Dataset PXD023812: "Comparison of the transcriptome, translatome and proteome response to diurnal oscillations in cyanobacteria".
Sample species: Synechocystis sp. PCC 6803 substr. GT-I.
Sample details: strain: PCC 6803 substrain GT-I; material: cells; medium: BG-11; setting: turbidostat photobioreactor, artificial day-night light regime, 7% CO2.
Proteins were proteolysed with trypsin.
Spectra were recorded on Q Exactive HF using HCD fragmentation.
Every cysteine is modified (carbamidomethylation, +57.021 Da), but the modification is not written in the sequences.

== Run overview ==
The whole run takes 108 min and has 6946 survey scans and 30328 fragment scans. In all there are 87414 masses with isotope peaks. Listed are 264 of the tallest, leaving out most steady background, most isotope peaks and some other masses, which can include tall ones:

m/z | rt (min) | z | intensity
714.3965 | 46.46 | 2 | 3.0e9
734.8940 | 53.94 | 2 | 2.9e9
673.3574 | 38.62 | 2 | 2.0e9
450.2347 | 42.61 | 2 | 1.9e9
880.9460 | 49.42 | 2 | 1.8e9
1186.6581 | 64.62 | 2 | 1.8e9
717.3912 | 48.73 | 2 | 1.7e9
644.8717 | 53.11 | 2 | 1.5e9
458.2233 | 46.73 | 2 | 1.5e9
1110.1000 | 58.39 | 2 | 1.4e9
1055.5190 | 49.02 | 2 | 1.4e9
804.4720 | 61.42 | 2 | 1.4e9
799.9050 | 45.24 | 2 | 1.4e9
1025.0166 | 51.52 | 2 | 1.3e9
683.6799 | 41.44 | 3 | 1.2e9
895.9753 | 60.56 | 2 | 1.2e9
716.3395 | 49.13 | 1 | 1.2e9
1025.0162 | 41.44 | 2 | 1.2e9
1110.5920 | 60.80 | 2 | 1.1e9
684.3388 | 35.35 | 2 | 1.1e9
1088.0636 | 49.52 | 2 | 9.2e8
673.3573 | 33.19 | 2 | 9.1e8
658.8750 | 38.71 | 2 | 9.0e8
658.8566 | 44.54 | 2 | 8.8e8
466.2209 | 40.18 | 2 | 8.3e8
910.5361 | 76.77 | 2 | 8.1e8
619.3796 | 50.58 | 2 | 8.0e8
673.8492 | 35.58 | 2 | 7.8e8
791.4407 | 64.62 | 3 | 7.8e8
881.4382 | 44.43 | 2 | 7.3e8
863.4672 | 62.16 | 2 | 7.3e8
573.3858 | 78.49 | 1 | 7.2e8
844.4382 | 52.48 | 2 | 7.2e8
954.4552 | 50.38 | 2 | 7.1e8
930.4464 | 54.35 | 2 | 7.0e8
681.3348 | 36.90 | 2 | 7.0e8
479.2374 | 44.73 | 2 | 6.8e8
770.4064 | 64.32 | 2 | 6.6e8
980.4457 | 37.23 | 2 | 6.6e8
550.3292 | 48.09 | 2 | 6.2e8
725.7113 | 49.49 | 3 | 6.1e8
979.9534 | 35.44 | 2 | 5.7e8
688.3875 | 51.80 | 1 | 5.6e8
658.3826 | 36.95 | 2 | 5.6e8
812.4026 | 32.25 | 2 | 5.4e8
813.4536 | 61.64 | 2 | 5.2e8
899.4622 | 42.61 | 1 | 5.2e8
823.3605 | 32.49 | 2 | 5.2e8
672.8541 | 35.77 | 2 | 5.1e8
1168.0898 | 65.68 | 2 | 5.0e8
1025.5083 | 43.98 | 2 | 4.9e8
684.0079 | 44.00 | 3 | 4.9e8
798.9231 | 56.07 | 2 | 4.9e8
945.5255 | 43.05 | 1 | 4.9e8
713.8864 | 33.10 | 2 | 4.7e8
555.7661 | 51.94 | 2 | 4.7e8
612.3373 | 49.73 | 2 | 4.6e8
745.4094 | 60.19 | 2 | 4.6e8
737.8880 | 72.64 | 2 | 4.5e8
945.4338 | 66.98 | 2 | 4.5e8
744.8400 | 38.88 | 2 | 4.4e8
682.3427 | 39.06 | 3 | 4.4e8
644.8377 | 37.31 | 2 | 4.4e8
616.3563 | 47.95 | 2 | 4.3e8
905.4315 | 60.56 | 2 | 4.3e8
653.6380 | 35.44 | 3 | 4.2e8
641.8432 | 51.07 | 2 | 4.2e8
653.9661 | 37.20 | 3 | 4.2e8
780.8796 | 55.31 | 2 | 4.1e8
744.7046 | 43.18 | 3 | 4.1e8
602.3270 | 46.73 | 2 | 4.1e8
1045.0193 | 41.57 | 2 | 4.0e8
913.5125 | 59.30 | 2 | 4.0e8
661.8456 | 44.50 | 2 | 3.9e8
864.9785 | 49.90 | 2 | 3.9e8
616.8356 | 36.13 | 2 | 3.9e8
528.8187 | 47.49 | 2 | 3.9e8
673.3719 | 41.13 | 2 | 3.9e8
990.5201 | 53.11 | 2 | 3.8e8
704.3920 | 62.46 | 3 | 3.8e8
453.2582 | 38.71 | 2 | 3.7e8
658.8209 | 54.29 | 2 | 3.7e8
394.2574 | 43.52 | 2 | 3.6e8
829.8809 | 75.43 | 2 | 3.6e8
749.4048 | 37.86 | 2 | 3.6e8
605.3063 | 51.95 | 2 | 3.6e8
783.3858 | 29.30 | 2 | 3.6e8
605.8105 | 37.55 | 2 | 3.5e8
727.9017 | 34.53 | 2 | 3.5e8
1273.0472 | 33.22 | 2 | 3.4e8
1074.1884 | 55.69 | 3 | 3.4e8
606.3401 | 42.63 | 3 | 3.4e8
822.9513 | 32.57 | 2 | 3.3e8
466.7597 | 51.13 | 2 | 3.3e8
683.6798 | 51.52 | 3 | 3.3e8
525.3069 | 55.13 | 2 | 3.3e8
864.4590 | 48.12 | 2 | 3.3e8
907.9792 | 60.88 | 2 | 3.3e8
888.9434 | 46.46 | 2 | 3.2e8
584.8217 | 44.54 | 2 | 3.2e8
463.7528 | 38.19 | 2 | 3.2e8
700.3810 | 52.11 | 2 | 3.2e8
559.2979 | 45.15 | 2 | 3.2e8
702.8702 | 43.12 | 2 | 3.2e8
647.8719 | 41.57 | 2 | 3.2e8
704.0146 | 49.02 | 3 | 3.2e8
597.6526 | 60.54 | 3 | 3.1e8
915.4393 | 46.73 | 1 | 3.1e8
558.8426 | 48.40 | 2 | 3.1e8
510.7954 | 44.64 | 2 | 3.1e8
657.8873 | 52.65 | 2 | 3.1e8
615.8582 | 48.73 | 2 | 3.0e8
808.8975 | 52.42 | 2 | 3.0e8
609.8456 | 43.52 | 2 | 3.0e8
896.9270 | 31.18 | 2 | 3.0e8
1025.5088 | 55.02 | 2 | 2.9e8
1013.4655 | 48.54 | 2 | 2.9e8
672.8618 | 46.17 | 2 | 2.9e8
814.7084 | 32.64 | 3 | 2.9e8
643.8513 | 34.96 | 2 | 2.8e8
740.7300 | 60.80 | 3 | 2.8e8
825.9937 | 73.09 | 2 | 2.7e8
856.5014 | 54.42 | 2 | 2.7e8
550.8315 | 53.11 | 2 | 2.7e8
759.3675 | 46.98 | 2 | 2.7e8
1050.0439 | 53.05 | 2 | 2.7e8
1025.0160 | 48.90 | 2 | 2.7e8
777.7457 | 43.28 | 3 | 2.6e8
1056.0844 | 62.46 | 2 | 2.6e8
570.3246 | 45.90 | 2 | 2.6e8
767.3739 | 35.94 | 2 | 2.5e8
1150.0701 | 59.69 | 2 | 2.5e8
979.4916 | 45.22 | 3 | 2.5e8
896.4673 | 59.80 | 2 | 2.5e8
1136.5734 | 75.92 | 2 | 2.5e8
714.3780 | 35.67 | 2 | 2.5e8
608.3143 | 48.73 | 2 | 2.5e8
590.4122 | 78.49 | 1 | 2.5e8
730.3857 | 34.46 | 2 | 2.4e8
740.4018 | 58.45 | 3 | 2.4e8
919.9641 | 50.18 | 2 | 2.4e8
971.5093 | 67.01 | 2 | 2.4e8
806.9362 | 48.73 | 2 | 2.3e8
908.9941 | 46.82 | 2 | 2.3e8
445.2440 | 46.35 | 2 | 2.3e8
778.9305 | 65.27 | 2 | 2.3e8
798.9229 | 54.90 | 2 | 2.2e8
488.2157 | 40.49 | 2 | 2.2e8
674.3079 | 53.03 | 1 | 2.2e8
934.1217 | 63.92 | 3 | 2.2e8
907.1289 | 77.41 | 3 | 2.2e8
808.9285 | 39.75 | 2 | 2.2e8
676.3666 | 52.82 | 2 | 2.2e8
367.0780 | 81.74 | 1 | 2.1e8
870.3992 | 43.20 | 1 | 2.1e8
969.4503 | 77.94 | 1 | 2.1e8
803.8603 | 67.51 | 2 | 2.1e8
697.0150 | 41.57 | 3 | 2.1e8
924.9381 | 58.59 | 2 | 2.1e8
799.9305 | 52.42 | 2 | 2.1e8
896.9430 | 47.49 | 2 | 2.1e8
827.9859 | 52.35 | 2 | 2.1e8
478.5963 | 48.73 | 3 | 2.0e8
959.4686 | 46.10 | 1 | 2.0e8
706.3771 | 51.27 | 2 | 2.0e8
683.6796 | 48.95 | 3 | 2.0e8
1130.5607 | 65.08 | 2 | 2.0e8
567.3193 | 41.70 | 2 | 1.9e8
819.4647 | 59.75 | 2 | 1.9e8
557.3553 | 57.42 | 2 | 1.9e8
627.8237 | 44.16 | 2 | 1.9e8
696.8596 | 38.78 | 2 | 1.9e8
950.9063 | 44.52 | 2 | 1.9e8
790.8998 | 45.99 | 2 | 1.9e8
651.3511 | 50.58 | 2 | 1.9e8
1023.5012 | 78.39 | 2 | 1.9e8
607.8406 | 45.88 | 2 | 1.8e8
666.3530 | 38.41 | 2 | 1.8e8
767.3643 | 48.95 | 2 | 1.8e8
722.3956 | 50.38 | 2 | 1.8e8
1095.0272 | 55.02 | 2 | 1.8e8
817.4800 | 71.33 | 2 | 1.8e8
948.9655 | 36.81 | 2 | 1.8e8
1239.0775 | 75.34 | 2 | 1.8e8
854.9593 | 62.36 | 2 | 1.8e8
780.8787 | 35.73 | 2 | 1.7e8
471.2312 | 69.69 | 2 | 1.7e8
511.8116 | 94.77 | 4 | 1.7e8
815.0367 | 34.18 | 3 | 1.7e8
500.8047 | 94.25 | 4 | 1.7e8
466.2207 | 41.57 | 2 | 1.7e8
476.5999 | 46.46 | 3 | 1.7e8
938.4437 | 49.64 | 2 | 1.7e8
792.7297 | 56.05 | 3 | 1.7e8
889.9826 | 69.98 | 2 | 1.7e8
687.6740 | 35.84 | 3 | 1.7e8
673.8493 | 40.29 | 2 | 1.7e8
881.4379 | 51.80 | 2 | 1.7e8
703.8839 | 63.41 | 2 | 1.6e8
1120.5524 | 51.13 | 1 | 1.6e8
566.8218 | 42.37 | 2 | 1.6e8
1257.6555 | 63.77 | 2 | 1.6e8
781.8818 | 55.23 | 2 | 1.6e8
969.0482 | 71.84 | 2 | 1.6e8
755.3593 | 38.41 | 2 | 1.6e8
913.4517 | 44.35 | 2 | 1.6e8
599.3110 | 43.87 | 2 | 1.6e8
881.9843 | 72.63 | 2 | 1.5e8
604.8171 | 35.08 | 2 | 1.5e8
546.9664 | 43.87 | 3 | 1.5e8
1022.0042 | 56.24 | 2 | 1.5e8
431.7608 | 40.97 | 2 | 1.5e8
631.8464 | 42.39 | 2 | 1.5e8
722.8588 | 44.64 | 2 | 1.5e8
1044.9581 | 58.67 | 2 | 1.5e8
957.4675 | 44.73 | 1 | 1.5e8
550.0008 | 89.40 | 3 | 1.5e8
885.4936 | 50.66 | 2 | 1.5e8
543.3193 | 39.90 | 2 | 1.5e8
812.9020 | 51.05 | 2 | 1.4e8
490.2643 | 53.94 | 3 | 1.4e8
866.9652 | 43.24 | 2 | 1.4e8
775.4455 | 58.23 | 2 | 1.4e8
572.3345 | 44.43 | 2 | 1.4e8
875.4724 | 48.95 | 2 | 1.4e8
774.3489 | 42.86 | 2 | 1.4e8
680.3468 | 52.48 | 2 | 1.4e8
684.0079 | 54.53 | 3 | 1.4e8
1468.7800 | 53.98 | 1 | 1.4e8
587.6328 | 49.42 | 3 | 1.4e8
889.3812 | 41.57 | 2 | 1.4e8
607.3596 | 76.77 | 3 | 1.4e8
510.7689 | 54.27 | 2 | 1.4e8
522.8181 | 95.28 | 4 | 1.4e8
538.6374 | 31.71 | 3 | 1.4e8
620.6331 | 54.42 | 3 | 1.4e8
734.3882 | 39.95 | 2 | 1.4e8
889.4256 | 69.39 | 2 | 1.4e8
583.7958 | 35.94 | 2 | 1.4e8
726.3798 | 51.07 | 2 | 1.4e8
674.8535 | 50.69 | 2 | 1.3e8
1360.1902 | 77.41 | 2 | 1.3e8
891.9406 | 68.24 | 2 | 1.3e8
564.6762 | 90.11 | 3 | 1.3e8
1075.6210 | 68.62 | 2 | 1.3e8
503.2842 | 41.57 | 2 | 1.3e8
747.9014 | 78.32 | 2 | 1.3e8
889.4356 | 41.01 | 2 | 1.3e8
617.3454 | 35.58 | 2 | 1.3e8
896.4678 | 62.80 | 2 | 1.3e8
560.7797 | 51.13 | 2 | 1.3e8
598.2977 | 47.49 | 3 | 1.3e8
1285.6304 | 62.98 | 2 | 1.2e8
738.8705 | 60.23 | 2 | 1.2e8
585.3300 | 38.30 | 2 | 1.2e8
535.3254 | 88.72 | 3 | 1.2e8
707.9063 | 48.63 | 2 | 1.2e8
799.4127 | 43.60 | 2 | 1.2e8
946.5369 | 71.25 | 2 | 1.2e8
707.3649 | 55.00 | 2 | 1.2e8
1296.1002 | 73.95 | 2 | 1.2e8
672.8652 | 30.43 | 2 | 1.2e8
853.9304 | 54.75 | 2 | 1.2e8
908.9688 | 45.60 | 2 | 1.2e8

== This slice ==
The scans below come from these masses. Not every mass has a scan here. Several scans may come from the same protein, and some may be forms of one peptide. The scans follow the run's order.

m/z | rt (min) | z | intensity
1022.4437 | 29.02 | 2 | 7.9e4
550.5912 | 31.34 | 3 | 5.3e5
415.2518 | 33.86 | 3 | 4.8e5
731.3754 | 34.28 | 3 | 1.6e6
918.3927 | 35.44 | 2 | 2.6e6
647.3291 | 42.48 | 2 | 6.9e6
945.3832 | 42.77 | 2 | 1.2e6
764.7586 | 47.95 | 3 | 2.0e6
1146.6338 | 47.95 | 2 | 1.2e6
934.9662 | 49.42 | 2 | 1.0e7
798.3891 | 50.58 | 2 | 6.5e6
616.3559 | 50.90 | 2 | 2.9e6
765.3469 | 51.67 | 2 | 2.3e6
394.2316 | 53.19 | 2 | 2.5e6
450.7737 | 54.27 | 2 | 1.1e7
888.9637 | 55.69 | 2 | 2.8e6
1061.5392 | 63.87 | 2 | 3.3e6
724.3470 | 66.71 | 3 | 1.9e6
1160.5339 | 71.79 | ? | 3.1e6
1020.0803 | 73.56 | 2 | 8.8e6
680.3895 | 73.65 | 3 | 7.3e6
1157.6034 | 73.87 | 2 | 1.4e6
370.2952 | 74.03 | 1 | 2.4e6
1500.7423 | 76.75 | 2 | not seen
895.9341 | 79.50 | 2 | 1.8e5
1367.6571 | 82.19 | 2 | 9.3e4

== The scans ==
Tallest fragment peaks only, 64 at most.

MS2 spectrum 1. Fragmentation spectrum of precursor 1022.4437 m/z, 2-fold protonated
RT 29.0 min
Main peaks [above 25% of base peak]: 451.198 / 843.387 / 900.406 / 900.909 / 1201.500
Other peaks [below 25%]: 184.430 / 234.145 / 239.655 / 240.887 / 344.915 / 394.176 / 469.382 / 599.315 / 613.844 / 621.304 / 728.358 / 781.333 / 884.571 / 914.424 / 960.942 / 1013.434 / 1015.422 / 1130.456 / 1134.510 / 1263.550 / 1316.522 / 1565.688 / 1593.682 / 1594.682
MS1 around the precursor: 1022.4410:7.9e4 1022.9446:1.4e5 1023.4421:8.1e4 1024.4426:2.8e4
Candidates, best first: {"EDVREVN[+0.9840]AGYECGIGCSK": "high, 99%"}
From: Translation initiation factor IF-2 (infB, P72689)
Annotated peaks: y2 = 234.15 | y3 = 394.18 | y4 = 451.20 | y6 = 621.30 | y7 = 781.33 | y10 = 1130.46 | y11 = 1201.50 | y12 = 1316.52 | y16²⁺ = 900.41 | b6 = 728.36 | b7 = 843.39 | b8 = 914.42 | b10 = 1134.51 | b11 = 1263.55 | b14 = 1593.68 | a14 = 1565.69 | parent-H2O²⁺ = 1013.43 | y16²⁺ 13C = 900.91 | b14 13C = 1594.68

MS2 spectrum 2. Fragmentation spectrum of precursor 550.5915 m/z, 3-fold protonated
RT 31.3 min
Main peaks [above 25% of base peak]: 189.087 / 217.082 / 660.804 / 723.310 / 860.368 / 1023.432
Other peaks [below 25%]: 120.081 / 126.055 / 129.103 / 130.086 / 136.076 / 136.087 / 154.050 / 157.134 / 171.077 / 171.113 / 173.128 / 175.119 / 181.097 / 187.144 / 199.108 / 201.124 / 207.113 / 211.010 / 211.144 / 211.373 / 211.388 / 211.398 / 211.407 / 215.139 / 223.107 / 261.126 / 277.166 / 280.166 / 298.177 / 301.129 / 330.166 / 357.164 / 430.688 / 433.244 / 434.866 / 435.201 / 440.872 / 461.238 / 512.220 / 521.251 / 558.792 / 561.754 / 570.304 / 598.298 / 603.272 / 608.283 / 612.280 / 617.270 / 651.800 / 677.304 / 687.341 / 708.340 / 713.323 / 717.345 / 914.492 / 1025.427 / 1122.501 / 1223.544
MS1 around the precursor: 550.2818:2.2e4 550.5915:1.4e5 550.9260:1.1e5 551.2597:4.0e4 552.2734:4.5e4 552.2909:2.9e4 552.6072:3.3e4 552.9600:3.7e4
Candidates, best first: {"SELPTVYHN[+0.9840]SCSVR": "high, 99%"}
From: Mannose-1-phosphate guanyltransferase (sll1496, P74589)
Annotated peaks: y1 = 175.12 | y4 = 521.25 | y4²⁺ = 261.13 | y5 = 608.28 | y6 = 723.31 | y7 = 860.37 | y7²⁺ = 430.69 | y8 = 1023.43 | y8²⁺ = 512.22 | y9 = 1122.50 | y9²⁺ = 561.75 | y10 = 1223.54 | y10²⁺ = 612.28 | y11²⁺ = 660.80 | y11³⁺ = 440.87 | y12²⁺ = 717.35 | b2 = 217.08 | b3 = 330.17 | y10-H2O²⁺ = 603.27 | y11-H2O²⁺ = 651.80 | y12-H2O²⁺ = 708.34 | a2 = 189.09 | int. PT-CO = 171.11 | int. TV-CO = 173.13 | int. PT-H2O = 181.10 | int. PT = 199.11 | int. TV = 201.12 | int. LP = 211.14 | int. PTV-H2O = 280.17 | int. PTV = 298.18 | int. YH = 301.13 | int. PTVY = 461.24 | int. PTVYH = 598.30 | int. PTVYHN[+0.9840] = 713.32 | imm(Y) = 136.08

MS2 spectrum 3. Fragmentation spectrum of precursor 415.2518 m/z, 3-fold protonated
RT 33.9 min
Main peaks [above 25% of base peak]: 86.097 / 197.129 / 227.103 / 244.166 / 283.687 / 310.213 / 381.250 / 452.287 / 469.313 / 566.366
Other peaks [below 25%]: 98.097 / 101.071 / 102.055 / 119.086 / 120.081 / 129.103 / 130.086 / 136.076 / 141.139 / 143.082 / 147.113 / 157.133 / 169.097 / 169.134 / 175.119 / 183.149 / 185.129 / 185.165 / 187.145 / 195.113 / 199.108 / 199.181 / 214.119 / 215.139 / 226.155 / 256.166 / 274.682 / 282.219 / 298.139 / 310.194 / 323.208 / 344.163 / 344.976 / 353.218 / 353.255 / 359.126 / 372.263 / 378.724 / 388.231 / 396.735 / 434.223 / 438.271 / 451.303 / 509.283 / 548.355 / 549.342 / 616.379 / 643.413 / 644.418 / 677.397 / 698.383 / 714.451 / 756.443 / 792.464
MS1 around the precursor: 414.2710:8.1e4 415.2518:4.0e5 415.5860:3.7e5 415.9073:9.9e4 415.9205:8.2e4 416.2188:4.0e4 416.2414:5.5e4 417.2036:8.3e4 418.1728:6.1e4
Candidates, best first: {"[+26.0157]-VAIAAPEPPKPK": "fairly high, 90%"}
From: Translation initiation factor IF-2 (infB, P72689)
Annotated peaks: y1 = 147.11 | y2 = 244.17 | y3 = 372.26 | y4 = 469.31 | y5 = 566.37 | y5²⁺ = 283.69 | y7 = 792.46 | y7²⁺ = 396.74 | b2 = 197.13 | b3 = 310.21 | b4 = 381.25 | b5 = 452.29 | b6 = 549.34 | y1-H2O = 129.10 | y1-NH3 = 130.09 | y2-H2O = 226.16 | y4-H2O = 451.30 | y6-H2O = 677.40 | a1 = 98.10 | a2 = 169.13 | a3 = 282.22 | a4 = 353.26 | int. AA = 143.08 | int. AI-CO = 157.13 | int. AP = 169.10 | int. AI = 185.13 | int. PP = 195.11 | int. PE-CO = 199.11 | int. PE = 227.10 | int. AIA = 256.17 | int. APE = 298.14 | int. PPK = 323.21 | int. IAAP = 353.22 | imm(L/I) = 86.10 | imm(E) = 102.06

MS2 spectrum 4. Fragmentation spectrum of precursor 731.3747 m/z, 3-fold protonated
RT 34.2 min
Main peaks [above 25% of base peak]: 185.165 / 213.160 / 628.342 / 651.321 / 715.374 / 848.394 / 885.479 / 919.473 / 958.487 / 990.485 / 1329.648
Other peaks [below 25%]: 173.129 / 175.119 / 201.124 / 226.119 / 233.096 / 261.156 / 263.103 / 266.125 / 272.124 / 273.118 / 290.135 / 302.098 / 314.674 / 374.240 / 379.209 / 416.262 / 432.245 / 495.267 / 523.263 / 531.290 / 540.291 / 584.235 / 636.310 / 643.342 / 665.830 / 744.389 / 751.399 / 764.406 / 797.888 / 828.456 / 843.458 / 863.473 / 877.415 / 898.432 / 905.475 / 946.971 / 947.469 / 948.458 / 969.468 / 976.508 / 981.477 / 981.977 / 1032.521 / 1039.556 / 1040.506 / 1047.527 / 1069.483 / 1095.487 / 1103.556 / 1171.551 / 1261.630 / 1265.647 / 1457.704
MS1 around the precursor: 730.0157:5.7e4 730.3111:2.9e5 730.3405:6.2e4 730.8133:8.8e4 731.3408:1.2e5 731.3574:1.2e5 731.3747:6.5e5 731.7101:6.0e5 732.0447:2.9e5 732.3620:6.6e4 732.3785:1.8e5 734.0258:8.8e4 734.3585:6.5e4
Candidates, best first: {"VISGQIHQPEAM[+15.9949]GLSPDLQR": "high, 99%"}
From: Ferredoxin (petF, P74159)
Annotated peaks: y1 = 175.12 | y3 = 416.26 | y4 = 531.29 | y5 = 628.34 | y5²⁺ = 314.67 | y6 = 715.37 | y7 = 828.46 | y8 = 885.48 | y9 = 1032.52 | y10 = 1103.56 | y12 = 1329.65 | y13 = 1457.70 | y14²⁺ = 797.89 | y17²⁺ = 946.97 | y18²⁺ = 990.49 | b2 = 213.16 | b8 = 863.47 | b8²⁺ = 432.25 | y10-CH4SO = 1039.56 | y12-CH4SO = 1265.65 | y18-CH4SO²⁺ = 958.49 | y18-H2O²⁺ = 981.48 | y18-NH3²⁺ = 981.98 | a2 = 185.17 | int. IS-CO = 173.13 | int. IS = 201.12 | int. QP = 226.12 | int. HQ = 266.13 | int. SGQ = 273.12 | int. QIH = 379.21 | y17²⁺ 13C = 947.47

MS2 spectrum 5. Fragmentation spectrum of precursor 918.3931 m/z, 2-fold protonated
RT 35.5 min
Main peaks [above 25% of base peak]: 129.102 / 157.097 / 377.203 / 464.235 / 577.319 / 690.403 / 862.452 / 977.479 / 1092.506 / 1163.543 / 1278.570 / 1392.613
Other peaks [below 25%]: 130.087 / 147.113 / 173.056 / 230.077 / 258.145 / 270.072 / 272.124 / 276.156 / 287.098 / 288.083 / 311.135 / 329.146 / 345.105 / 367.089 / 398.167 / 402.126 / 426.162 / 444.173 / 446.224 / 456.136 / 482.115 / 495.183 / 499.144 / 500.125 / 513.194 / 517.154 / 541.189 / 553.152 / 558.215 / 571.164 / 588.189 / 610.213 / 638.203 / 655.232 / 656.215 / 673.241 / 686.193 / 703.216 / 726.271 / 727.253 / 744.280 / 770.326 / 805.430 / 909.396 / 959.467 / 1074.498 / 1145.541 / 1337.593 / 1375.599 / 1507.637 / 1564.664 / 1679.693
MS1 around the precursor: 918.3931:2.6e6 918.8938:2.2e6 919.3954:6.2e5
Candidates, best first: {"GVDGDNDADDGDLLSTEK": "high, 99%"}
From: Translation initiation factor IF-2 (infB, P72689)
Annotated peaks: y1 = 147.11 | y2 = 276.16 | y3 = 377.20 | y4 = 464.24 | y5 = 577.32 | y6 = 690.40 | y7 = 805.43 | y8 = 862.45 | y9 = 977.48 | y10 = 1092.51 | y11 = 1163.54 | y12 = 1278.57 | y13 = 1392.61 | y14 = 1507.64 | y15 = 1564.66 | y16 = 1679.69 | b2 = 157.10 | b3 = 272.12 | b4 = 329.15 | b5 = 444.17 | b6 = 558.22 | b7 = 673.24 | b8 = 744.28 | y1-NH3 = 130.09 | y2-H2O = 258.15 | y4-H2O = 446.22 | y9-H2O = 959.47 | y10-H2O = 1074.50 | y11-H2O = 1145.54 | y13-NH3 = 1375.60 | b4-H2O = 311.14 | b5-H2O = 426.16 | b6-NH3 = 541.19 | b7-H2O = 655.23 | b7-NH3 = 656.22 | b8-H2O = 726.27 | b8-NH3 = 727.25 | a2 = 129.10 | parent-H2O²⁺ = 909.40 | int. DG = 173.06 | int. DN = 230.08 | int. GDN = 287.10 | int. DGD = 288.08 | int. DND = 345.11 | int. DGDN = 402.13

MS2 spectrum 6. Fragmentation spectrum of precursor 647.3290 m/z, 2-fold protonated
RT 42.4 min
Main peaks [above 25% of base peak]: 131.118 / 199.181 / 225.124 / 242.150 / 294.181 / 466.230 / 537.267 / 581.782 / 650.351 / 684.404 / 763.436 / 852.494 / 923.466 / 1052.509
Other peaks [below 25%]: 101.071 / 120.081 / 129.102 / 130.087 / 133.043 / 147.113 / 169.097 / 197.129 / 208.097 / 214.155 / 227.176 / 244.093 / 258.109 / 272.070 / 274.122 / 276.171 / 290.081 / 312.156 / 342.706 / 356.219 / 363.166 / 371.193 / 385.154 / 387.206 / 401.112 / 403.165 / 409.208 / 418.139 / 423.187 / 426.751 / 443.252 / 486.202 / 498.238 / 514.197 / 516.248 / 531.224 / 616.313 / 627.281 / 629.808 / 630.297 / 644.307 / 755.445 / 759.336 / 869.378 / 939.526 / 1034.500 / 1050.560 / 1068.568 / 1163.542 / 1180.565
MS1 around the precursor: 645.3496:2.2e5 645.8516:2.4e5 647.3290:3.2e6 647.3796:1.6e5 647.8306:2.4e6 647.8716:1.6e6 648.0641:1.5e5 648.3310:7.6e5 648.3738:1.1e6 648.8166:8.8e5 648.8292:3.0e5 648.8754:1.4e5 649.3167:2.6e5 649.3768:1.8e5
Candidates, best first: {"LQECLIAGDFK": "high, 99%"}
From: Slr1958 protein (slr1958, P74094)
Annotated peaks: y1 = 147.11 | y2 = 294.18 | y3 = 409.21 | y4 = 466.23 | y5 = 537.27 | y6 = 650.35 | y7 = 763.44 | y8 = 923.47 | y9 = 1052.51 | y10 = 1180.57 | b2 = 242.15 | b3 = 371.19 | b4 = 531.22 | b5 = 644.31 | y1-H2O = 129.10 | y1-NH3 = 130.09 | y2-H2O = 276.17 | y9-H2O = 1034.50 | y10-NH3 = 1163.54 | y10-H2O²⁺ = 581.78 | b2-NH3 = 225.12 | b4-NH3 = 514.20 | b5-NH3 = 627.28 | a2 = 214.16 | a5 = 616.31 | int. AGD = 244.09 | int. QE = 258.11 | int. EC-H2O = 272.07 | int. CL = 274.12 | int. EC = 290.08 | int. ECL-H2O = 385.15 | int. CLI = 387.21 | int. ECL = 403.17 | int. QEC = 418.14 | int. ECLI = 516.25 | imm(Q) = 101.07 | imm(F) = 120.08 | imm(C(cam)) = 133.04
Further peaks fit a co-eluting peptide: LLESPAPGIIER, charge 2, m/z 647.87; its peaks: b2 = 227.18 | b3 = 356.22 | b4 = 443.25 | y6 = 684.40 | y7 = 755.45 | y8 = 852.49 | y9 = 939.53 | y10 = 1068.57

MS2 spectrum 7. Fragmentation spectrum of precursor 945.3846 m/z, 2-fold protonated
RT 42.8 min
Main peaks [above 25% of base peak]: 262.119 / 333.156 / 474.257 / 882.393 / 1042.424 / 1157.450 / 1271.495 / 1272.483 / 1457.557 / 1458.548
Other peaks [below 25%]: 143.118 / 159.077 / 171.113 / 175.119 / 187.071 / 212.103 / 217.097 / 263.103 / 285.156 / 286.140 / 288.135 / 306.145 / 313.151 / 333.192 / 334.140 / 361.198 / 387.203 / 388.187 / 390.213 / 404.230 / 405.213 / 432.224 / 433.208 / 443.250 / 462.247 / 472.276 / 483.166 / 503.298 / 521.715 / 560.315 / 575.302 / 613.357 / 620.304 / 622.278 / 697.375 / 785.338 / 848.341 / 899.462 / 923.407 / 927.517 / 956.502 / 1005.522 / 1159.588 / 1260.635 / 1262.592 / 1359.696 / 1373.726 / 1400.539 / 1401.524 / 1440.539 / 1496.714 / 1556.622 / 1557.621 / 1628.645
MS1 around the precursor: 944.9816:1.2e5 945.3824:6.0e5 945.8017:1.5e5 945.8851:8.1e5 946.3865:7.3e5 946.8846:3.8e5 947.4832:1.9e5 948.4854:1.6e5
Candidates, best first: {"FNAVGEN[+0.9840]DCPYCTWR": "medium, 75%", "FN[+0.9840]AVGENDCPYCTWR": "very low, 15%"}
From: Sll0394 protein (sll0394, Q55735)
Annotated peaks for the leading candidate: y1 = 175.12 | y2 = 361.20 | y3 = 462.25 | y4 = 622.28 | y5 = 785.34 | y6 = 882.39 | y7 = 1042.42 | y7²⁺ = 521.72 | y8 = 1157.45 | y9 = 1272.48 | y10 = 1401.52 | y11 = 1458.55 | y12 = 1557.62 | y13 = 1628.65 | b2 = 262.12 | b3 = 333.16 | b4 = 432.22 | b8 = 848.34 | y11-H2O = 1440.54 | a4 = 404.23 | int. AV-CO = 143.12 | int. GE-CO = 159.08 | int. AV = 171.11 | int. GE = 187.07 | int. NAV = 285.16 | int. VGE = 286.14 | int. TW = 288.14

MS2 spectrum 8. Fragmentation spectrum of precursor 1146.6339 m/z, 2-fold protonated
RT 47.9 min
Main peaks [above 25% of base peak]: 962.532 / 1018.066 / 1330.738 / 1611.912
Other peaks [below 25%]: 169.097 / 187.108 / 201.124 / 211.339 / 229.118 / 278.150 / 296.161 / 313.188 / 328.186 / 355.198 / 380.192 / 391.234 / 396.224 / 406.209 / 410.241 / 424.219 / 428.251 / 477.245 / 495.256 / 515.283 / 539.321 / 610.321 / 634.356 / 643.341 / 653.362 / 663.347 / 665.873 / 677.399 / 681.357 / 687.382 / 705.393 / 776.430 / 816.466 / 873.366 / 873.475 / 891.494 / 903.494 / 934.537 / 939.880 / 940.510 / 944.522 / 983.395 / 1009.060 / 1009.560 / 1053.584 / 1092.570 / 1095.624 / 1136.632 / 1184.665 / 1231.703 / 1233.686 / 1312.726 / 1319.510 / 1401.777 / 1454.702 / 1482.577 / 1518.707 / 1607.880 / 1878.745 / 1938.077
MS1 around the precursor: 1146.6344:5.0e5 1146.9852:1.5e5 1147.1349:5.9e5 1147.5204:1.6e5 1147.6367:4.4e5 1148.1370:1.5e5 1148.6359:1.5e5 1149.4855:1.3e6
Candidates, best first: {"SVAPPTQPLAPPPVPSLQSPPSK": "high, 99%"}
From: Translation initiation factor IF-2 (infB, P72689)
Annotated peaks: y4 = 428.25 | y5 = 515.28 | y6 = 643.34 | y9 = 940.51 | y11 = 1136.63 | y12 = 1233.69 | y13 = 1330.74 | y13²⁺ = 665.87 | y14 = 1401.78 | y16 = 1611.91 | y19 = 1938.08 | y20²⁺ = 1018.07 | y21²⁺ = 1053.58 | b2 = 187.11 | b4 = 355.20 | b7 = 681.36 | b9 = 891.49 | b10 = 962.53 | y3-H2O = 313.19 | y4-H2O = 410.24 | y13-H2O = 1312.73 | y20-H2O²⁺ = 1009.06 | y20-NH3²⁺ = 1009.56 | b2-H2O = 169.10 | b7-H2O = 663.35 | b10-H2O = 944.52 | a7 = 653.36 | a10 = 934.54 | int. SL = 201.12 | int. PPT-H2O = 278.15 | int. PPT = 296.16 | int. PPPV = 391.23 | int. PPTQ = 424.22 | int. PSLQSP = 610.32 | int. PPTQPL = 634.36

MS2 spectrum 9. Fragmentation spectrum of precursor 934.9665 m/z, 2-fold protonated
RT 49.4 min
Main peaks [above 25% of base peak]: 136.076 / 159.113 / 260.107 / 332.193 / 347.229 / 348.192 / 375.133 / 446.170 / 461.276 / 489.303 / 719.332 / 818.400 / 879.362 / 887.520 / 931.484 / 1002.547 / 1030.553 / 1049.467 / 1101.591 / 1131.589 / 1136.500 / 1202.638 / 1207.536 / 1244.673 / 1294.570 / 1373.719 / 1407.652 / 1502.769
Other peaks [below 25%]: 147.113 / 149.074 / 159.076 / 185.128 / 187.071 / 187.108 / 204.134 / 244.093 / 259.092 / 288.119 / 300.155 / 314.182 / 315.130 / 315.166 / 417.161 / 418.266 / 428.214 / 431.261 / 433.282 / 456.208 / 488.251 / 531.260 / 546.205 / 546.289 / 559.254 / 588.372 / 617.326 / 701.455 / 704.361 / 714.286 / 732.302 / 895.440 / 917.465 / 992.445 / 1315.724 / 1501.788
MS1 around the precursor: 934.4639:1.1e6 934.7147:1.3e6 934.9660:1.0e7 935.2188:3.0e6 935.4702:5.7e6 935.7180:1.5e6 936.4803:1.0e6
Candidates, best first: {"LAYLLSASGLCPSSSEGR as its M+1 isotope": "high, 99%"}
From: Tyrosine--tRNA ligase (tyrS, P73141)
Annotated peaks: y7 = 719.33 | y8 = 879.36 | y9 = 992.45 | y10 = 1049.47 | y11 = 1136.50 | y12 = 1207.54 | y13 = 1294.57 | y14 = 1407.65 | b2 = 185.13 | b3 = 348.19 | b4 = 461.28 | b11-H2O = 1131.59 | a4 = 433.28 | imm(Y) = 136.08

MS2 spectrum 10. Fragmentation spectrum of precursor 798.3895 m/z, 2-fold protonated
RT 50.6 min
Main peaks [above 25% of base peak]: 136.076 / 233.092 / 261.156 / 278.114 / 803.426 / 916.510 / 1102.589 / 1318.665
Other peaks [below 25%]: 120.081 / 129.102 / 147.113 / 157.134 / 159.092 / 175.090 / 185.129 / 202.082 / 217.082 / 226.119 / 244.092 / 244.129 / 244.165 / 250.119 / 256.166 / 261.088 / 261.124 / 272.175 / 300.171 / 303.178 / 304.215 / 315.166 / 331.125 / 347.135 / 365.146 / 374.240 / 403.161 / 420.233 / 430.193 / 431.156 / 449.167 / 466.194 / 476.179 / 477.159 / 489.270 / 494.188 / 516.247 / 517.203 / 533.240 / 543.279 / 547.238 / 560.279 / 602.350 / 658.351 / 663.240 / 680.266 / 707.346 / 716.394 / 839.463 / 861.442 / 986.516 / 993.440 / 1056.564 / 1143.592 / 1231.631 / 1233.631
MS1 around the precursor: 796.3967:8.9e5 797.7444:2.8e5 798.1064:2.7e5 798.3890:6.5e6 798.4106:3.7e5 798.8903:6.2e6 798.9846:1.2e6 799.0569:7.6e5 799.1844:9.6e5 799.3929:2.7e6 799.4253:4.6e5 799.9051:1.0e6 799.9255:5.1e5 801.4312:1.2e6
Candidates, best first: {"YNSEWLSNLDLNK": "high, 99%"}
From: Tyrosine--tRNA ligase (tyrS, P73141)
Annotated peaks: y1 = 147.11 | y2 = 261.16 | y3 = 374.24 | y4 = 489.27 | y5 = 602.35 | y6 = 716.39 | y7 = 803.43 | y8 = 916.51 | y9 = 1102.59 | y10 = 1231.63 | y11 = 1318.67 | b2 = 278.11 | b3 = 365.15 | b4 = 494.19 | b5 = 680.27 | y1-H2O = 129.10 | y2-NH3 = 244.13 | b2-NH3 = 261.09 | b3-H2O = 347.14 | b4-H2O = 476.18 | b4-NH3 = 477.16 | b5-NH3 = 663.24 | a2 = 250.12 | a4 = 466.19 | int. NS = 202.08 | int. SE = 217.08 | int. WL-CO = 272.18 | int. WL = 300.17 | int. LSN = 315.17 | int. NSE = 331.13 | int. SEW = 403.16 | int. SNLD = 430.19 | int. SEWL = 516.25 | int. NSEW = 517.20 | imm(Y) = 136.08 | imm(W) = 159.09

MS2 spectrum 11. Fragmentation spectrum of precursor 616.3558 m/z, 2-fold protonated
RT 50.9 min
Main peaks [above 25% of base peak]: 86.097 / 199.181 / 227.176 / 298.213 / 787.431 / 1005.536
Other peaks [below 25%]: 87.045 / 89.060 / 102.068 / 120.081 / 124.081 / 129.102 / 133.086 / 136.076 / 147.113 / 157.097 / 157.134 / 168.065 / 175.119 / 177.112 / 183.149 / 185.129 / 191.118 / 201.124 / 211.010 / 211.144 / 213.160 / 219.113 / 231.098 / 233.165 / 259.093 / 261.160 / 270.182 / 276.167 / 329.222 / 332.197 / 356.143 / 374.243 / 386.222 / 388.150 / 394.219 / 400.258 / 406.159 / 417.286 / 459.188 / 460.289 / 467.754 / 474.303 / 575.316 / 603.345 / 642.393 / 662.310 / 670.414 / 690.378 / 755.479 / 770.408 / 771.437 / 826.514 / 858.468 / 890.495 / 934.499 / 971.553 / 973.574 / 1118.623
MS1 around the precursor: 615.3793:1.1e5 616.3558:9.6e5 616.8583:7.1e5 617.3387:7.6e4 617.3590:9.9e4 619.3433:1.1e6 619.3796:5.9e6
Candidates, best first: {"LLAFPSESVLR": "high, 99%"}
From: histidine kinase (sll1296, P73172)
Annotated peaks: y1 = 175.12 | y4 = 474.30 | y5 = 603.35 | y6 = 690.38 | y7 = 787.43 | y7²⁺ = 394.22 | y8 = 934.50 | y8²⁺ = 467.75 | y9 = 1005.54 | y10 = 1118.62 | b2 = 227.18 | b3 = 298.21 | y7-NH3 = 770.41 | a2 = 199.18 | int. LA-CO = 157.13 | int. LA = 185.13 | int. AF-CO = 191.12 | int. VL = 213.16 | int. AF = 219.11 | int. LAF = 332.20 | imm(L/I) = 86.10 | imm(F) = 120.08

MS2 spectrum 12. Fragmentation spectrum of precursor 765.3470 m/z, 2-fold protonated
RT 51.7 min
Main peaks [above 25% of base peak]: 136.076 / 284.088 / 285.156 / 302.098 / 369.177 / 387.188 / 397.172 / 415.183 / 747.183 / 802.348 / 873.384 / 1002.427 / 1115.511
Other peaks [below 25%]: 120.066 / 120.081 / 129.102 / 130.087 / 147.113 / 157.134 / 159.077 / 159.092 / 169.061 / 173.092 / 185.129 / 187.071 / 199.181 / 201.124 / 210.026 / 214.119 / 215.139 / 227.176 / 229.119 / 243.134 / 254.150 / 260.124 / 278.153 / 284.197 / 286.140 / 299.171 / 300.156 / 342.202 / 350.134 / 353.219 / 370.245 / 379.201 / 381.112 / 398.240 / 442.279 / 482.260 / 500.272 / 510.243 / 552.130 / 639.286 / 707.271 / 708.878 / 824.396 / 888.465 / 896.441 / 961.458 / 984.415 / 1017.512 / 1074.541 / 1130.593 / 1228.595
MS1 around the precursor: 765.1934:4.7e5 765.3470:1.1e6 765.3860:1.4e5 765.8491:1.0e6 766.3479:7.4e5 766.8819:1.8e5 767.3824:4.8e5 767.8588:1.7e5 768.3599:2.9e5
Candidates, best first: {"EGDIIEAYEMTMK": "high, 99%"}
From: Translation initiation factor IF-2 (infB, P72689)
Annotated peaks: y1 = 147.11 | y2 = 278.15 | y3 = 379.20 | y4 = 510.24 | y5 = 639.29 | y6 = 802.35 | y7 = 873.38 | y8 = 1002.43 | y9 = 1115.51 | y10 = 1228.60 | b2 = 187.07 | b3 = 302.10 | b4 = 415.18 | y1-H2O = 129.10 | y1-NH3 = 130.09 | y8-H2O = 984.42 | b2-H2O = 169.06 | b3-H2O = 284.09 | b4-H2O = 397.17 | a2 = 159.08 | a4 = 387.19 | int. II-CO = 199.18 | int. DI-CO = 201.12 | int. IE-CO = 215.14 | int. II = 227.18 | int. DI = 229.12 | int. IE = 243.13 | int. GDI = 286.14 | int. DII = 342.20 | imm(Y) = 136.08
Further peaks fit a co-eluting peptide: VNAIIEEELEQIK, charge 2, m/z 764.42; its peaks: b2 = 214.12 | b3 = 285.16 | b4 = 398.24 | y7 = 888.47 | y8 = 1017.51 | y9 = 1130.59

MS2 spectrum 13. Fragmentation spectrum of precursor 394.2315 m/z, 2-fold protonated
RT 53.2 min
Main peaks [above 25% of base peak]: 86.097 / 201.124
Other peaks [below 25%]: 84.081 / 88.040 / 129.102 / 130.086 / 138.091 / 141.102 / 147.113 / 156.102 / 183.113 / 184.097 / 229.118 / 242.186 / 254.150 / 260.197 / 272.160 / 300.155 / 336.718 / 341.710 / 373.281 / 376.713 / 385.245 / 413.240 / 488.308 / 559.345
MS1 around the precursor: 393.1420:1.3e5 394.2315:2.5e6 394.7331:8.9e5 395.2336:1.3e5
Candidates, best first: {"DLADLLK": "high, 99%"}
From: Translation initiation factor IF-2 (infB, P72689)
Annotated peaks: y1 = 147.11 | y2 = 260.20 | y3 = 373.28 | y4 = 488.31 | y5 = 559.35 | y6²⁺ = 336.72 | b2 = 229.12 | b3 = 300.16 | y1-H2O = 129.10 | y1-NH3 = 130.09 | y2-H2O = 242.19 | a1 = 88.04 | a2 = 201.12 | a3 = 272.16 | int. LADL = 413.24 | imm(K-NH3) = 84.08 | imm(L/I) = 86.10

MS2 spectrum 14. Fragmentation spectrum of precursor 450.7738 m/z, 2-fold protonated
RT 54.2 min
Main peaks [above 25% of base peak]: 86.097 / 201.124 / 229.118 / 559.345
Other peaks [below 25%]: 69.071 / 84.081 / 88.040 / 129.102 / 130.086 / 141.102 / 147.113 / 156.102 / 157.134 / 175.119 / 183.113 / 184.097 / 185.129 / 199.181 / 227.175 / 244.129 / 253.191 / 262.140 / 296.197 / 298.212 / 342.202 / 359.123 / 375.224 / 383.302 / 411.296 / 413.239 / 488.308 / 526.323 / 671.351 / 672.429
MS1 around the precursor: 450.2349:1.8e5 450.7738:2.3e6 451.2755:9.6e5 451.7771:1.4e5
Candidates, best first: {"DLIALIDK": "high, 99%"}
From: Epimerase family protein slr1223 (slr1223, P73467)
Annotated peaks: y1 = 147.11 | y2 = 262.14 | y3 = 375.22 | y4 = 488.31 | y5 = 559.35 | y6 = 672.43 | b2 = 229.12 | b3 = 342.20 | b4 = 413.24 | b5 = 526.32 | y1-H2O = 129.10 | y1-NH3 = 130.09 | y2-H2O = 244.13 | a1 = 88.04 | a2 = 201.12 | int. IA-CO = 157.13 | int. IA = 185.13 | int. LI-CO = 199.18 | int. LI = 227.18 | int. LIA = 298.21 | int. LIAL = 411.30 | imm(K-NH3) = 84.08 | imm(L/I) = 86.10

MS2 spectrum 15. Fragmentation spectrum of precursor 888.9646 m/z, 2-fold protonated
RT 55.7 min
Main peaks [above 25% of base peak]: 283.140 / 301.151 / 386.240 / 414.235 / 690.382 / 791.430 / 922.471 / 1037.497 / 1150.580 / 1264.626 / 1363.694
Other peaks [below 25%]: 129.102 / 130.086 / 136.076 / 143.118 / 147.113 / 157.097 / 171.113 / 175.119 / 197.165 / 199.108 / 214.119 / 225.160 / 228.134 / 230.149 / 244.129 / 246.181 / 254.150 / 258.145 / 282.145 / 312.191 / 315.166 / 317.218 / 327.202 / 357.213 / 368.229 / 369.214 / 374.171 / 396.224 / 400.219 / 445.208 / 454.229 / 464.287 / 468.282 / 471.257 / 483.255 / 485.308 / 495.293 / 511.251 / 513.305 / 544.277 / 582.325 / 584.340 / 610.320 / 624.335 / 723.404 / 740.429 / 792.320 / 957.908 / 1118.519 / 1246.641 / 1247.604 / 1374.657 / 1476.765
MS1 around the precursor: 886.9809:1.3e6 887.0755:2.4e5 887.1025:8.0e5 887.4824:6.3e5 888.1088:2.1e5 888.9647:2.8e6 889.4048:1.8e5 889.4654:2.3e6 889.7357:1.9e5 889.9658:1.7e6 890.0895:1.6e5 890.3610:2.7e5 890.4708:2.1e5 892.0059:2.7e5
Candidates, best first: {"GVSGIVNIDMTPEFAVK": "high, 99%"}
From: Mannose-1-phosphate guanyltransferase (sll1496, P74589)
Annotated peaks: y1 = 147.11 | y2 = 246.18 | y3 = 317.22 | y4 = 464.29 | y6 = 690.38 | y7 = 791.43 | y8 = 922.47 | y9 = 1037.50 | y10 = 1150.58 | y11 = 1264.63 | y12 = 1363.69 | y13 = 1476.77 | b2 = 157.10 | b3 = 244.13 | b4 = 301.15 | b5 = 414.24 | b6 = 513.31 | b8 = 740.43 | y1-NH3 = 130.09 | y11-NH3 = 1247.60 | b4-H2O = 283.14 | b5-H2O = 396.22 | b6-H2O = 495.29 | b7-NH3 = 610.32 | b8-NH3 = 723.40 | a2 = 129.10 | a5 = 386.24 | a6 = 485.31 | int. GI-CO = 143.12 | int. GI = 171.11 | int. TP = 199.11 | int. VN = 214.12 | int. NI = 228.13 | int. SGI = 258.15 | int. IVN = 327.20 | int. VSGI = 357.21 | int. PEF = 374.17 | int. PEFA = 445.21 | int. PEFAV = 544.28

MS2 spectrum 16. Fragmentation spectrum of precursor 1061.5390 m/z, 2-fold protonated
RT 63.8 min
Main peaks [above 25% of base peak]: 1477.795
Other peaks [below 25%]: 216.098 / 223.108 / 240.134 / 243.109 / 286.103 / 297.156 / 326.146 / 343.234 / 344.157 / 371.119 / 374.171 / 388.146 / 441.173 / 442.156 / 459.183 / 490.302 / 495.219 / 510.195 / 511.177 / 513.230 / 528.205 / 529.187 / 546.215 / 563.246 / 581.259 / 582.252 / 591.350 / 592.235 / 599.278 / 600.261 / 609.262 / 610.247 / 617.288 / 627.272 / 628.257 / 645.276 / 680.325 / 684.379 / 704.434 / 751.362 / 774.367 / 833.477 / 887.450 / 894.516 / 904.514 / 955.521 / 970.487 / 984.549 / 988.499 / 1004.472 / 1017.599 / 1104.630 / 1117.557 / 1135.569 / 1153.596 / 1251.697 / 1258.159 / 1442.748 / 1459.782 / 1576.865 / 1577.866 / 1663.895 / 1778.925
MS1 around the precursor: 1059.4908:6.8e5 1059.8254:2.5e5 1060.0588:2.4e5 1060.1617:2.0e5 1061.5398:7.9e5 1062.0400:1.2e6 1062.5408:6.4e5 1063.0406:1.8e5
Candidates, best first: {"AGNTDSVPEFSLAEITFPVK": "high, 99%"}
From: Tyrosine--tRNA ligase (tyrS, P73141)
Annotated peaks: y3 = 343.23 | y4 = 490.30 | y5 = 591.35 | y6 = 704.43 | y7 = 833.48 | y8 = 904.51 | y9 = 1017.60 | y10 = 1104.63 | y11 = 1251.70 | y13 = 1477.80 | y14 = 1576.87 | y15 = 1663.90 | y16 = 1778.93 | b3 = 243.11 | b4 = 344.16 | b5 = 459.18 | b6 = 546.22 | y13-H2O = 1459.78 | y18-H2O²⁺ = 988.50 | b4-H2O = 326.15 | b5-H2O = 441.17 | b5-NH3 = 442.16 | b6-H2O = 528.21 | b6-NH3 = 529.19 | b7-H2O = 627.27 | b7-NH3 = 628.26 | int. NT = 216.10 | int. PEF = 374.17 | int. GNTD = 388.15 | y14 13C = 1577.87

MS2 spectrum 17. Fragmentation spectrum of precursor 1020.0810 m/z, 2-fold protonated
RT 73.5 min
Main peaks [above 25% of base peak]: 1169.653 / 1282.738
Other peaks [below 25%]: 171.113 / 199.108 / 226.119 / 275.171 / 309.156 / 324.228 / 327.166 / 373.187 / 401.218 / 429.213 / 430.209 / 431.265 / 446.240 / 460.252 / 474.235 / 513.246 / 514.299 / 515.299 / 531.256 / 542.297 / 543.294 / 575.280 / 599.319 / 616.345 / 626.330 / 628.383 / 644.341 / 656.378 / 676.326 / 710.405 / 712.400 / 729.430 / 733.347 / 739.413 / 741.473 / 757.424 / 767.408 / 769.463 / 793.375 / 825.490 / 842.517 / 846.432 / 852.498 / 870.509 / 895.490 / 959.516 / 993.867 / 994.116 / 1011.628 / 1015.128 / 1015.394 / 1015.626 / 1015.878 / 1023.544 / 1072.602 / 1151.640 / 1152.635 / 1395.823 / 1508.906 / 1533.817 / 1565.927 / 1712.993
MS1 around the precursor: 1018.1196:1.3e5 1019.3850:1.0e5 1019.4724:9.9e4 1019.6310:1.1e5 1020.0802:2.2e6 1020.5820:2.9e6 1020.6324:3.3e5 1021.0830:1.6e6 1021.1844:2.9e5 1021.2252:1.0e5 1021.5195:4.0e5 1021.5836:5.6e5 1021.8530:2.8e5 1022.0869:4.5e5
Candidates, best first: {"TPQFGLLLPILLGTDGQQK": "high, 99%"}
From: Tyrosine--tRNA ligase (tyrS, P73141)
Annotated peaks: y2 = 275.17 | y4 = 460.25 | y5 = 575.28 | y6 = 676.33 | y7 = 733.35 | y8 = 846.43 | y9 = 959.52 | y10 = 1072.60 | y11 = 1169.65 | y12 = 1282.74 | y13 = 1395.82 | y14 = 1508.91 | y15 = 1565.93 | y16 = 1712.99 | b2 = 199.11 | b3 = 327.17 | b4 = 474.24 | b5 = 531.26 | b6 = 644.34 | b7 = 757.42 | b8 = 870.51 | y11-H2O = 1151.64 | y11-NH3 = 1152.64 | b3-H2O = 309.16 | b5-H2O = 513.25 | b6-H2O = 626.33 | b7-H2O = 739.41 | b8-H2O = 852.50 | a2 = 171.11 | a4 = 446.24 | a6 = 616.35 | a7 = 729.43 | a8 = 842.52 | int. PQ = 226.12 | int. LLP = 324.23 | int. PQF = 373.19 | int. PQFG = 430.21 | int. FGLL = 431.27 | int. PQFGL = 543.29 | int. PQFGLL = 656.38

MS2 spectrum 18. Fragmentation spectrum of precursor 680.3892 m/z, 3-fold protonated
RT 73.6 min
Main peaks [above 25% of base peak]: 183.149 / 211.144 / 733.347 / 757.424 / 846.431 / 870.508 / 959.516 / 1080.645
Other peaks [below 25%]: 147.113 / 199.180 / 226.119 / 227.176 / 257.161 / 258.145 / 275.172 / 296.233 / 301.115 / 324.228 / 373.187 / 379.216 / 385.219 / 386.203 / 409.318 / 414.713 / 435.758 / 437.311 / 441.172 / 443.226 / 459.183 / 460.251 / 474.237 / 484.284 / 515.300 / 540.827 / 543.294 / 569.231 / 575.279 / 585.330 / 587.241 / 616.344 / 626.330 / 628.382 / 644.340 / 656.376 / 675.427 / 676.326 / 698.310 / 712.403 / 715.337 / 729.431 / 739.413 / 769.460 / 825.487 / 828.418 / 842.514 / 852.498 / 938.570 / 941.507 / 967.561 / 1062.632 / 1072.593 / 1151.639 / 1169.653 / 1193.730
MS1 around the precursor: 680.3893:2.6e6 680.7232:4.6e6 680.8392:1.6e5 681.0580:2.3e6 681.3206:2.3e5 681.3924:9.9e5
The same neutral mass as scan 17, at another charge and at about the same time. Recurring here: scan 17's y4, y5, y6, y7, y8, y9, y10 and y11.
Candidates, best first: {"TPQFGLLLPILLGTDGQQK": "high, 99%"}
From: Tyrosine--tRNA ligase (tyrS, P73141)
Annotated peaks: y1 = 147.11 | y2 = 275.17 | y4 = 460.25 | y5 = 575.28 | y6 = 676.33 | y7 = 733.35 | y8 = 846.43 | y9 = 959.52 | y10 = 1072.59 | y11 = 1169.65 | y11²⁺ = 585.33 | b4 = 474.24 | b6 = 644.34 | b7 = 757.42 | b8 = 870.51 | b9 = 967.56 | b10 = 1080.65 | b11 = 1193.73 | y2-H2O = 257.16 | y2-NH3 = 258.15 | y3-H2O = 385.22 | y3-NH3 = 386.20 | y4-NH3 = 443.23 | y7-H2O = 715.34 | y8-H2O = 828.42 | y8-H2O²⁺ = 414.71 | y9-H2O = 941.51 | y11-H2O = 1151.64 | b6-H2O = 626.33 | b7-H2O = 739.41 | b8-H2O = 852.50 | b10-H2O = 1062.63 | a6 = 616.34 | a7 = 729.43 | a8 = 842.51 | int. LP-CO = 183.15 | int. LL-CO = 199.18 | int. LP = 211.14 | int. PQ = 226.12 | int. LL = 227.18 | int. DGQ = 301.12 | int. LLP = 324.23 | int. PQF = 373.19 | int. LLLP = 437.31 | int. PQFGL = 543.29 | int. PQFGLL = 656.38

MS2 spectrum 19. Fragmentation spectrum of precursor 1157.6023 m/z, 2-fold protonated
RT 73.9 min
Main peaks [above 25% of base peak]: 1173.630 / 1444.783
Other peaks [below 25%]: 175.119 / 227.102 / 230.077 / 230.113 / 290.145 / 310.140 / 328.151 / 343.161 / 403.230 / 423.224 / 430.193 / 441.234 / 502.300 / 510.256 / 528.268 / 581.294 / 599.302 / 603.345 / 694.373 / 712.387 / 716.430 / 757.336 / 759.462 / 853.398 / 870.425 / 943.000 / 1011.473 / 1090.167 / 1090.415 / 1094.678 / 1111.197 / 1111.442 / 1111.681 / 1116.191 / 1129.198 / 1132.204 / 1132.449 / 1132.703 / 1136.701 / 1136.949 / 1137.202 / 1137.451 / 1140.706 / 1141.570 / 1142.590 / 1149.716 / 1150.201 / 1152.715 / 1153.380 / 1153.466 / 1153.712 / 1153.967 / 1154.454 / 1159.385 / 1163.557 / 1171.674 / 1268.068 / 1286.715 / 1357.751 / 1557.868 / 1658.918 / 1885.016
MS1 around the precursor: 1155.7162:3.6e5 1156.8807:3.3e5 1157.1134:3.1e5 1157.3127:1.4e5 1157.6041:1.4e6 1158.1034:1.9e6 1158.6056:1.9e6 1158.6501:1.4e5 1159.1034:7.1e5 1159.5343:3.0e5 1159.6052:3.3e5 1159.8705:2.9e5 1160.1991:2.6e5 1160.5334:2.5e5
Candidates, best first: {"DNLSPETLSALPCTVLTVIDR": "high, 99%"}
From: Slr1958 protein (slr1958, P74094)
Annotated peaks: y1 = 175.12 | y2 = 290.15 | y3 = 403.23 | y4 = 502.30 | y5 = 603.35 | y6 = 716.43 | y10 = 1173.63 | y11 = 1286.72 | y12 = 1357.75 | y13 = 1444.78 | y14 = 1557.87 | y15 = 1658.92 | y17 = 1885.02 | y17²⁺ = 943.00 | b2 = 230.08 | b3 = 343.16 | b4 = 430.19 | b7 = 757.34 | b8 = 870.43 | b11 = 1141.57 | b8-NH3 = 853.40 | b10-NH3 = 1011.47 | int. PE = 227.10 | int. PET-H2O = 310.14 | int. PET = 328.15 | int. PETL = 441.23 | int. PETLS = 528.27 | int. PETLSA = 599.30

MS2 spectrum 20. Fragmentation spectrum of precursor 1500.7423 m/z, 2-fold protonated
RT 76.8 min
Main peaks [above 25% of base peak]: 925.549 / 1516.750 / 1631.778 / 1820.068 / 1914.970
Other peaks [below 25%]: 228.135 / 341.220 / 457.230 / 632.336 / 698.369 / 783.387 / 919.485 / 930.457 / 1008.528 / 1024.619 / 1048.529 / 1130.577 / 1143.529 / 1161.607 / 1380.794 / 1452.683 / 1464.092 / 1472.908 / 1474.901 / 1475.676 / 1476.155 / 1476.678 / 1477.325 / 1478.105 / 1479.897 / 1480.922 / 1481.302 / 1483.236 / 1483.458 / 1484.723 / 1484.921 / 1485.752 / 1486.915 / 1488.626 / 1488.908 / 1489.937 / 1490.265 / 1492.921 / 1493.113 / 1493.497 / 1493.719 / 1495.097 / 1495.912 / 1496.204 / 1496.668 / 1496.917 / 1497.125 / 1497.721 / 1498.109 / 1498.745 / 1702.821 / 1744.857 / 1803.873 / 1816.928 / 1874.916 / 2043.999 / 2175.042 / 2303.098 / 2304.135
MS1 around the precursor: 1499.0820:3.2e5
Candidates, best first: {"LLDDIQGAMEGLLDPEEIESSLGTAEVR": "fairly high, 90%"}
From: Translation initiation factor IF-2 (infB, P72689)
Annotated peaks: y6 = 632.34 | y9 = 919.49 | y10 = 1048.53 | y11 = 1161.61 | y14 = 1516.75 | y15 = 1631.78 | y16 = 1744.86 | y18 = 1914.97 | y19 = 2044.00 | y20 = 2175.04 | y22 = 2303.10 | b4 = 457.23 | b6 = 698.37 | b11 = 1143.53 | b14 = 1484.72 | y14-H2O = 1498.75

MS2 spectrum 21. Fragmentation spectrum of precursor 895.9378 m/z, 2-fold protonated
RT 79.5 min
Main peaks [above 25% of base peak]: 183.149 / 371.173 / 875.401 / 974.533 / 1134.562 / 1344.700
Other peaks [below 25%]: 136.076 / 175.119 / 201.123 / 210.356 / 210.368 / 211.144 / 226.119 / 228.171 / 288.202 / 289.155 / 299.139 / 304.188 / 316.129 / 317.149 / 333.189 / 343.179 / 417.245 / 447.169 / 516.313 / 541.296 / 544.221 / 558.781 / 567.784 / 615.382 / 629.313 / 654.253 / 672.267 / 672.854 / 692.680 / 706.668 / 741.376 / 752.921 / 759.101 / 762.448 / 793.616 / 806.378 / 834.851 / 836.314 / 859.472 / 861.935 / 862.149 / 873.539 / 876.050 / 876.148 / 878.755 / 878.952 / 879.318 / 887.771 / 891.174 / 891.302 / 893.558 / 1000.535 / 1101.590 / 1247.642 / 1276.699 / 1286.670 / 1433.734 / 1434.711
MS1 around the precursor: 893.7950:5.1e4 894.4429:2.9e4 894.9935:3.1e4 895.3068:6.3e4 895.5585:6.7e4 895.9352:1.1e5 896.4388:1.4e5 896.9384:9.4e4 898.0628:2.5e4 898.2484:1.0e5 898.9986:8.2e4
Candidates, best first: {"[-17.0265]-QGFMPLCPDFVVELR": "high, 99%"}
From: Sll0488 protein (sll0488, Q55817)
Annotated peaks: y1 = 175.12 | y2 = 288.20 | y3 = 417.25 | y4 = 516.31 | y5 = 615.38 | y6 = 762.45 | y8 = 974.53 | y9 = 1134.56 | y9²⁺ = 567.78 | y10 = 1247.64 | y11 = 1344.70 | y11²⁺ = 672.85 | b3 = 316.13 | b4 = 447.17 | b5 = 544.22 | y7-H2O = 859.47 | y9-H2O²⁺ = 558.78 | int. PL-CO = 183.15 | int. PL = 211.14 | int. PLC = 371.17

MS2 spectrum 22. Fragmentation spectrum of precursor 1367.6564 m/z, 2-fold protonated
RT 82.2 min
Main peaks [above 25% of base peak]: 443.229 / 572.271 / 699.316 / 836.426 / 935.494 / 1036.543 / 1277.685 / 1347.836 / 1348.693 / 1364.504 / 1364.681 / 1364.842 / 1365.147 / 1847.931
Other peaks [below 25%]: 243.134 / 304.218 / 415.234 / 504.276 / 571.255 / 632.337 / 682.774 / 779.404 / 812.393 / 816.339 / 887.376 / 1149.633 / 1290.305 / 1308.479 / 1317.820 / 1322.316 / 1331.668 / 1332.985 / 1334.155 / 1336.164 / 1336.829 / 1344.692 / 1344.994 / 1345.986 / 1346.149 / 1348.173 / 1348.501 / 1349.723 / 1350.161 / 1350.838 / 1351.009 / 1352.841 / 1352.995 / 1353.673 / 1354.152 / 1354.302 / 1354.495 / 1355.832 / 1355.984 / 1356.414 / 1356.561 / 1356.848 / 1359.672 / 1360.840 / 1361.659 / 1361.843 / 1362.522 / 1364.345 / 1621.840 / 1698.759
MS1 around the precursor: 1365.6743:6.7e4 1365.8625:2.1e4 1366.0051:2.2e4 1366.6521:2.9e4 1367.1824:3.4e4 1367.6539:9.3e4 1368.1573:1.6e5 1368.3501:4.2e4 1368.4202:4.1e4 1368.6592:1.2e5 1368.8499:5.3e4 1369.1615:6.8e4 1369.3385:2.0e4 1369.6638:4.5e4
Candidates, best first: {"[-17.0265]-QAFLEEDAPECLAQLTVGFQSLER": "high, 99%"}
From: histidine kinase (sll1296, P73172)
Annotated peaks: y4 = 504.28 | y5 = 632.34 | y6 = 779.40 | y7 = 836.43 | y8 = 935.49 | y9 = 1036.54 | y10 = 1149.63 | y11 = 1277.69 | y14 = 1621.84 | y16 = 1847.93 | b4 = 443.23 | b5 = 572.27 | b7 = 816.34 | b8 = 887.38 | b15 = 1698.76 | a4 = 415.23 | int. LE = 243.13 | int. PECLA = 571.26 | int. PECLAQ = 699.32

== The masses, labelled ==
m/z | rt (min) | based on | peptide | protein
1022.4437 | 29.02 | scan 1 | EDVREVN[+0.9840]AGYECGIGCSK | infB
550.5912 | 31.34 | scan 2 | SELPTVYHN[+0.9840]SCSVR | Mannose-1-phosphate guanyltransferase (P74589)
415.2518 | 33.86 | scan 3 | [+26.0157]-VAIAAPEPPKPK | infB
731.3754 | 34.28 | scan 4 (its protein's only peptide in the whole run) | VISGQIHQPEAM[+15.9949]GLSPDLQR | petF (rests on one peptide)
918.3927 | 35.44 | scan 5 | GVDGDNDADDGDLLSTEK | infB
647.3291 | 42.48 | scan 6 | LQECLIAGDFK | Slr1958 protein (P74094)
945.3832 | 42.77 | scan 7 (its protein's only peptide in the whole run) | FNAVGEN[+0.9840]DCPYCTWR (site uncertain) | Sll0394 protein (Q55735) (rests on one peptide)
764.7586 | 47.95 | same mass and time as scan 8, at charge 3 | SVAPPTQPLAPPPVPSLQSPPSK | infB
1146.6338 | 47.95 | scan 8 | SVAPPTQPLAPPPVPSLQSPPSK | infB
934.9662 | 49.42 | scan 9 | LAYLLSASGLCPSSSEGR as its M+1 isotope | tyrS
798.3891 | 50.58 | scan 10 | YNSEWLSNLDLNK | tyrS
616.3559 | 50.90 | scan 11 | LLAFPSESVLR | histidine kinase (P73172)
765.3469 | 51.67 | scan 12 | EGDIIEAYEMTMK | infB
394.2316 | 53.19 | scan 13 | DLADLLK | infB
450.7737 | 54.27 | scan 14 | DLIALIDK | slr1223
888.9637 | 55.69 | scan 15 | GVSGIVNIDMTPEFAVK | Mannose-1-phosphate guanyltransferase (P74589)
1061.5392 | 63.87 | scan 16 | AGNTDSVPEFSLAEITFPVK | tyrS
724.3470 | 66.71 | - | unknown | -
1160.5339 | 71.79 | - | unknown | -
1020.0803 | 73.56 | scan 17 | TPQFGLLLPILLGTDGQQK | tyrS
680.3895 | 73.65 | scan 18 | TPQFGLLLPILLGTDGQQK | tyrS
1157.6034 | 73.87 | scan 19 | DNLSPETLSALPCTVLTVIDR | Slr1958 protein (P74094)
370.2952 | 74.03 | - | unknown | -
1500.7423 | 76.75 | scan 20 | LLDDIQGAMEGLLDPEEIESSLGTAEVR | infB
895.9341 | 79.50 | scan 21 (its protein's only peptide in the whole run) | [-17.0265]-QGFMPLCPDFVVELR | Sll0488 protein (Q55817) (rests on one peptide)
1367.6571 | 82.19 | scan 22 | [-17.0265]-QAFLEEDAPECLAQLTVGFQSLER | histidine kinase (P73172)

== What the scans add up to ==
- Scans 1, 3, 5, 8, 12, 13 and 20: 7 peptides of Translation initiation factor IF-2 (infB, P72689). These scans cover residues 143-165, 230-241, 272-289, 422-428, 885-912, 960-977 and 983-995 of its 1001 residues.
- Scans 2 and 15: 2 peptides of Mannose-1-phosphate guanyltransferase (sll1496, P74589). These scans cover residues 389-405 and 741-754 of its 843 residues.
- Scans 6 and 19: 2 peptides of Slr1958 protein (slr1958, P74094). These scans cover residues 54-64 and 83-103 of its 200 residues.
- Scans 9, 10, 16, 17 and 18: 4 peptides of Tyrosine--tRNA ligase (tyrS, P73141). These scans cover residues 131-143, 218-236 and 322-359 of its 404 residues.
- Scans 11 and 22: 2 peptides of histidine kinase (sll1296, P73172). These scans cover residues 16-39 and 661-671 of its 924 residues.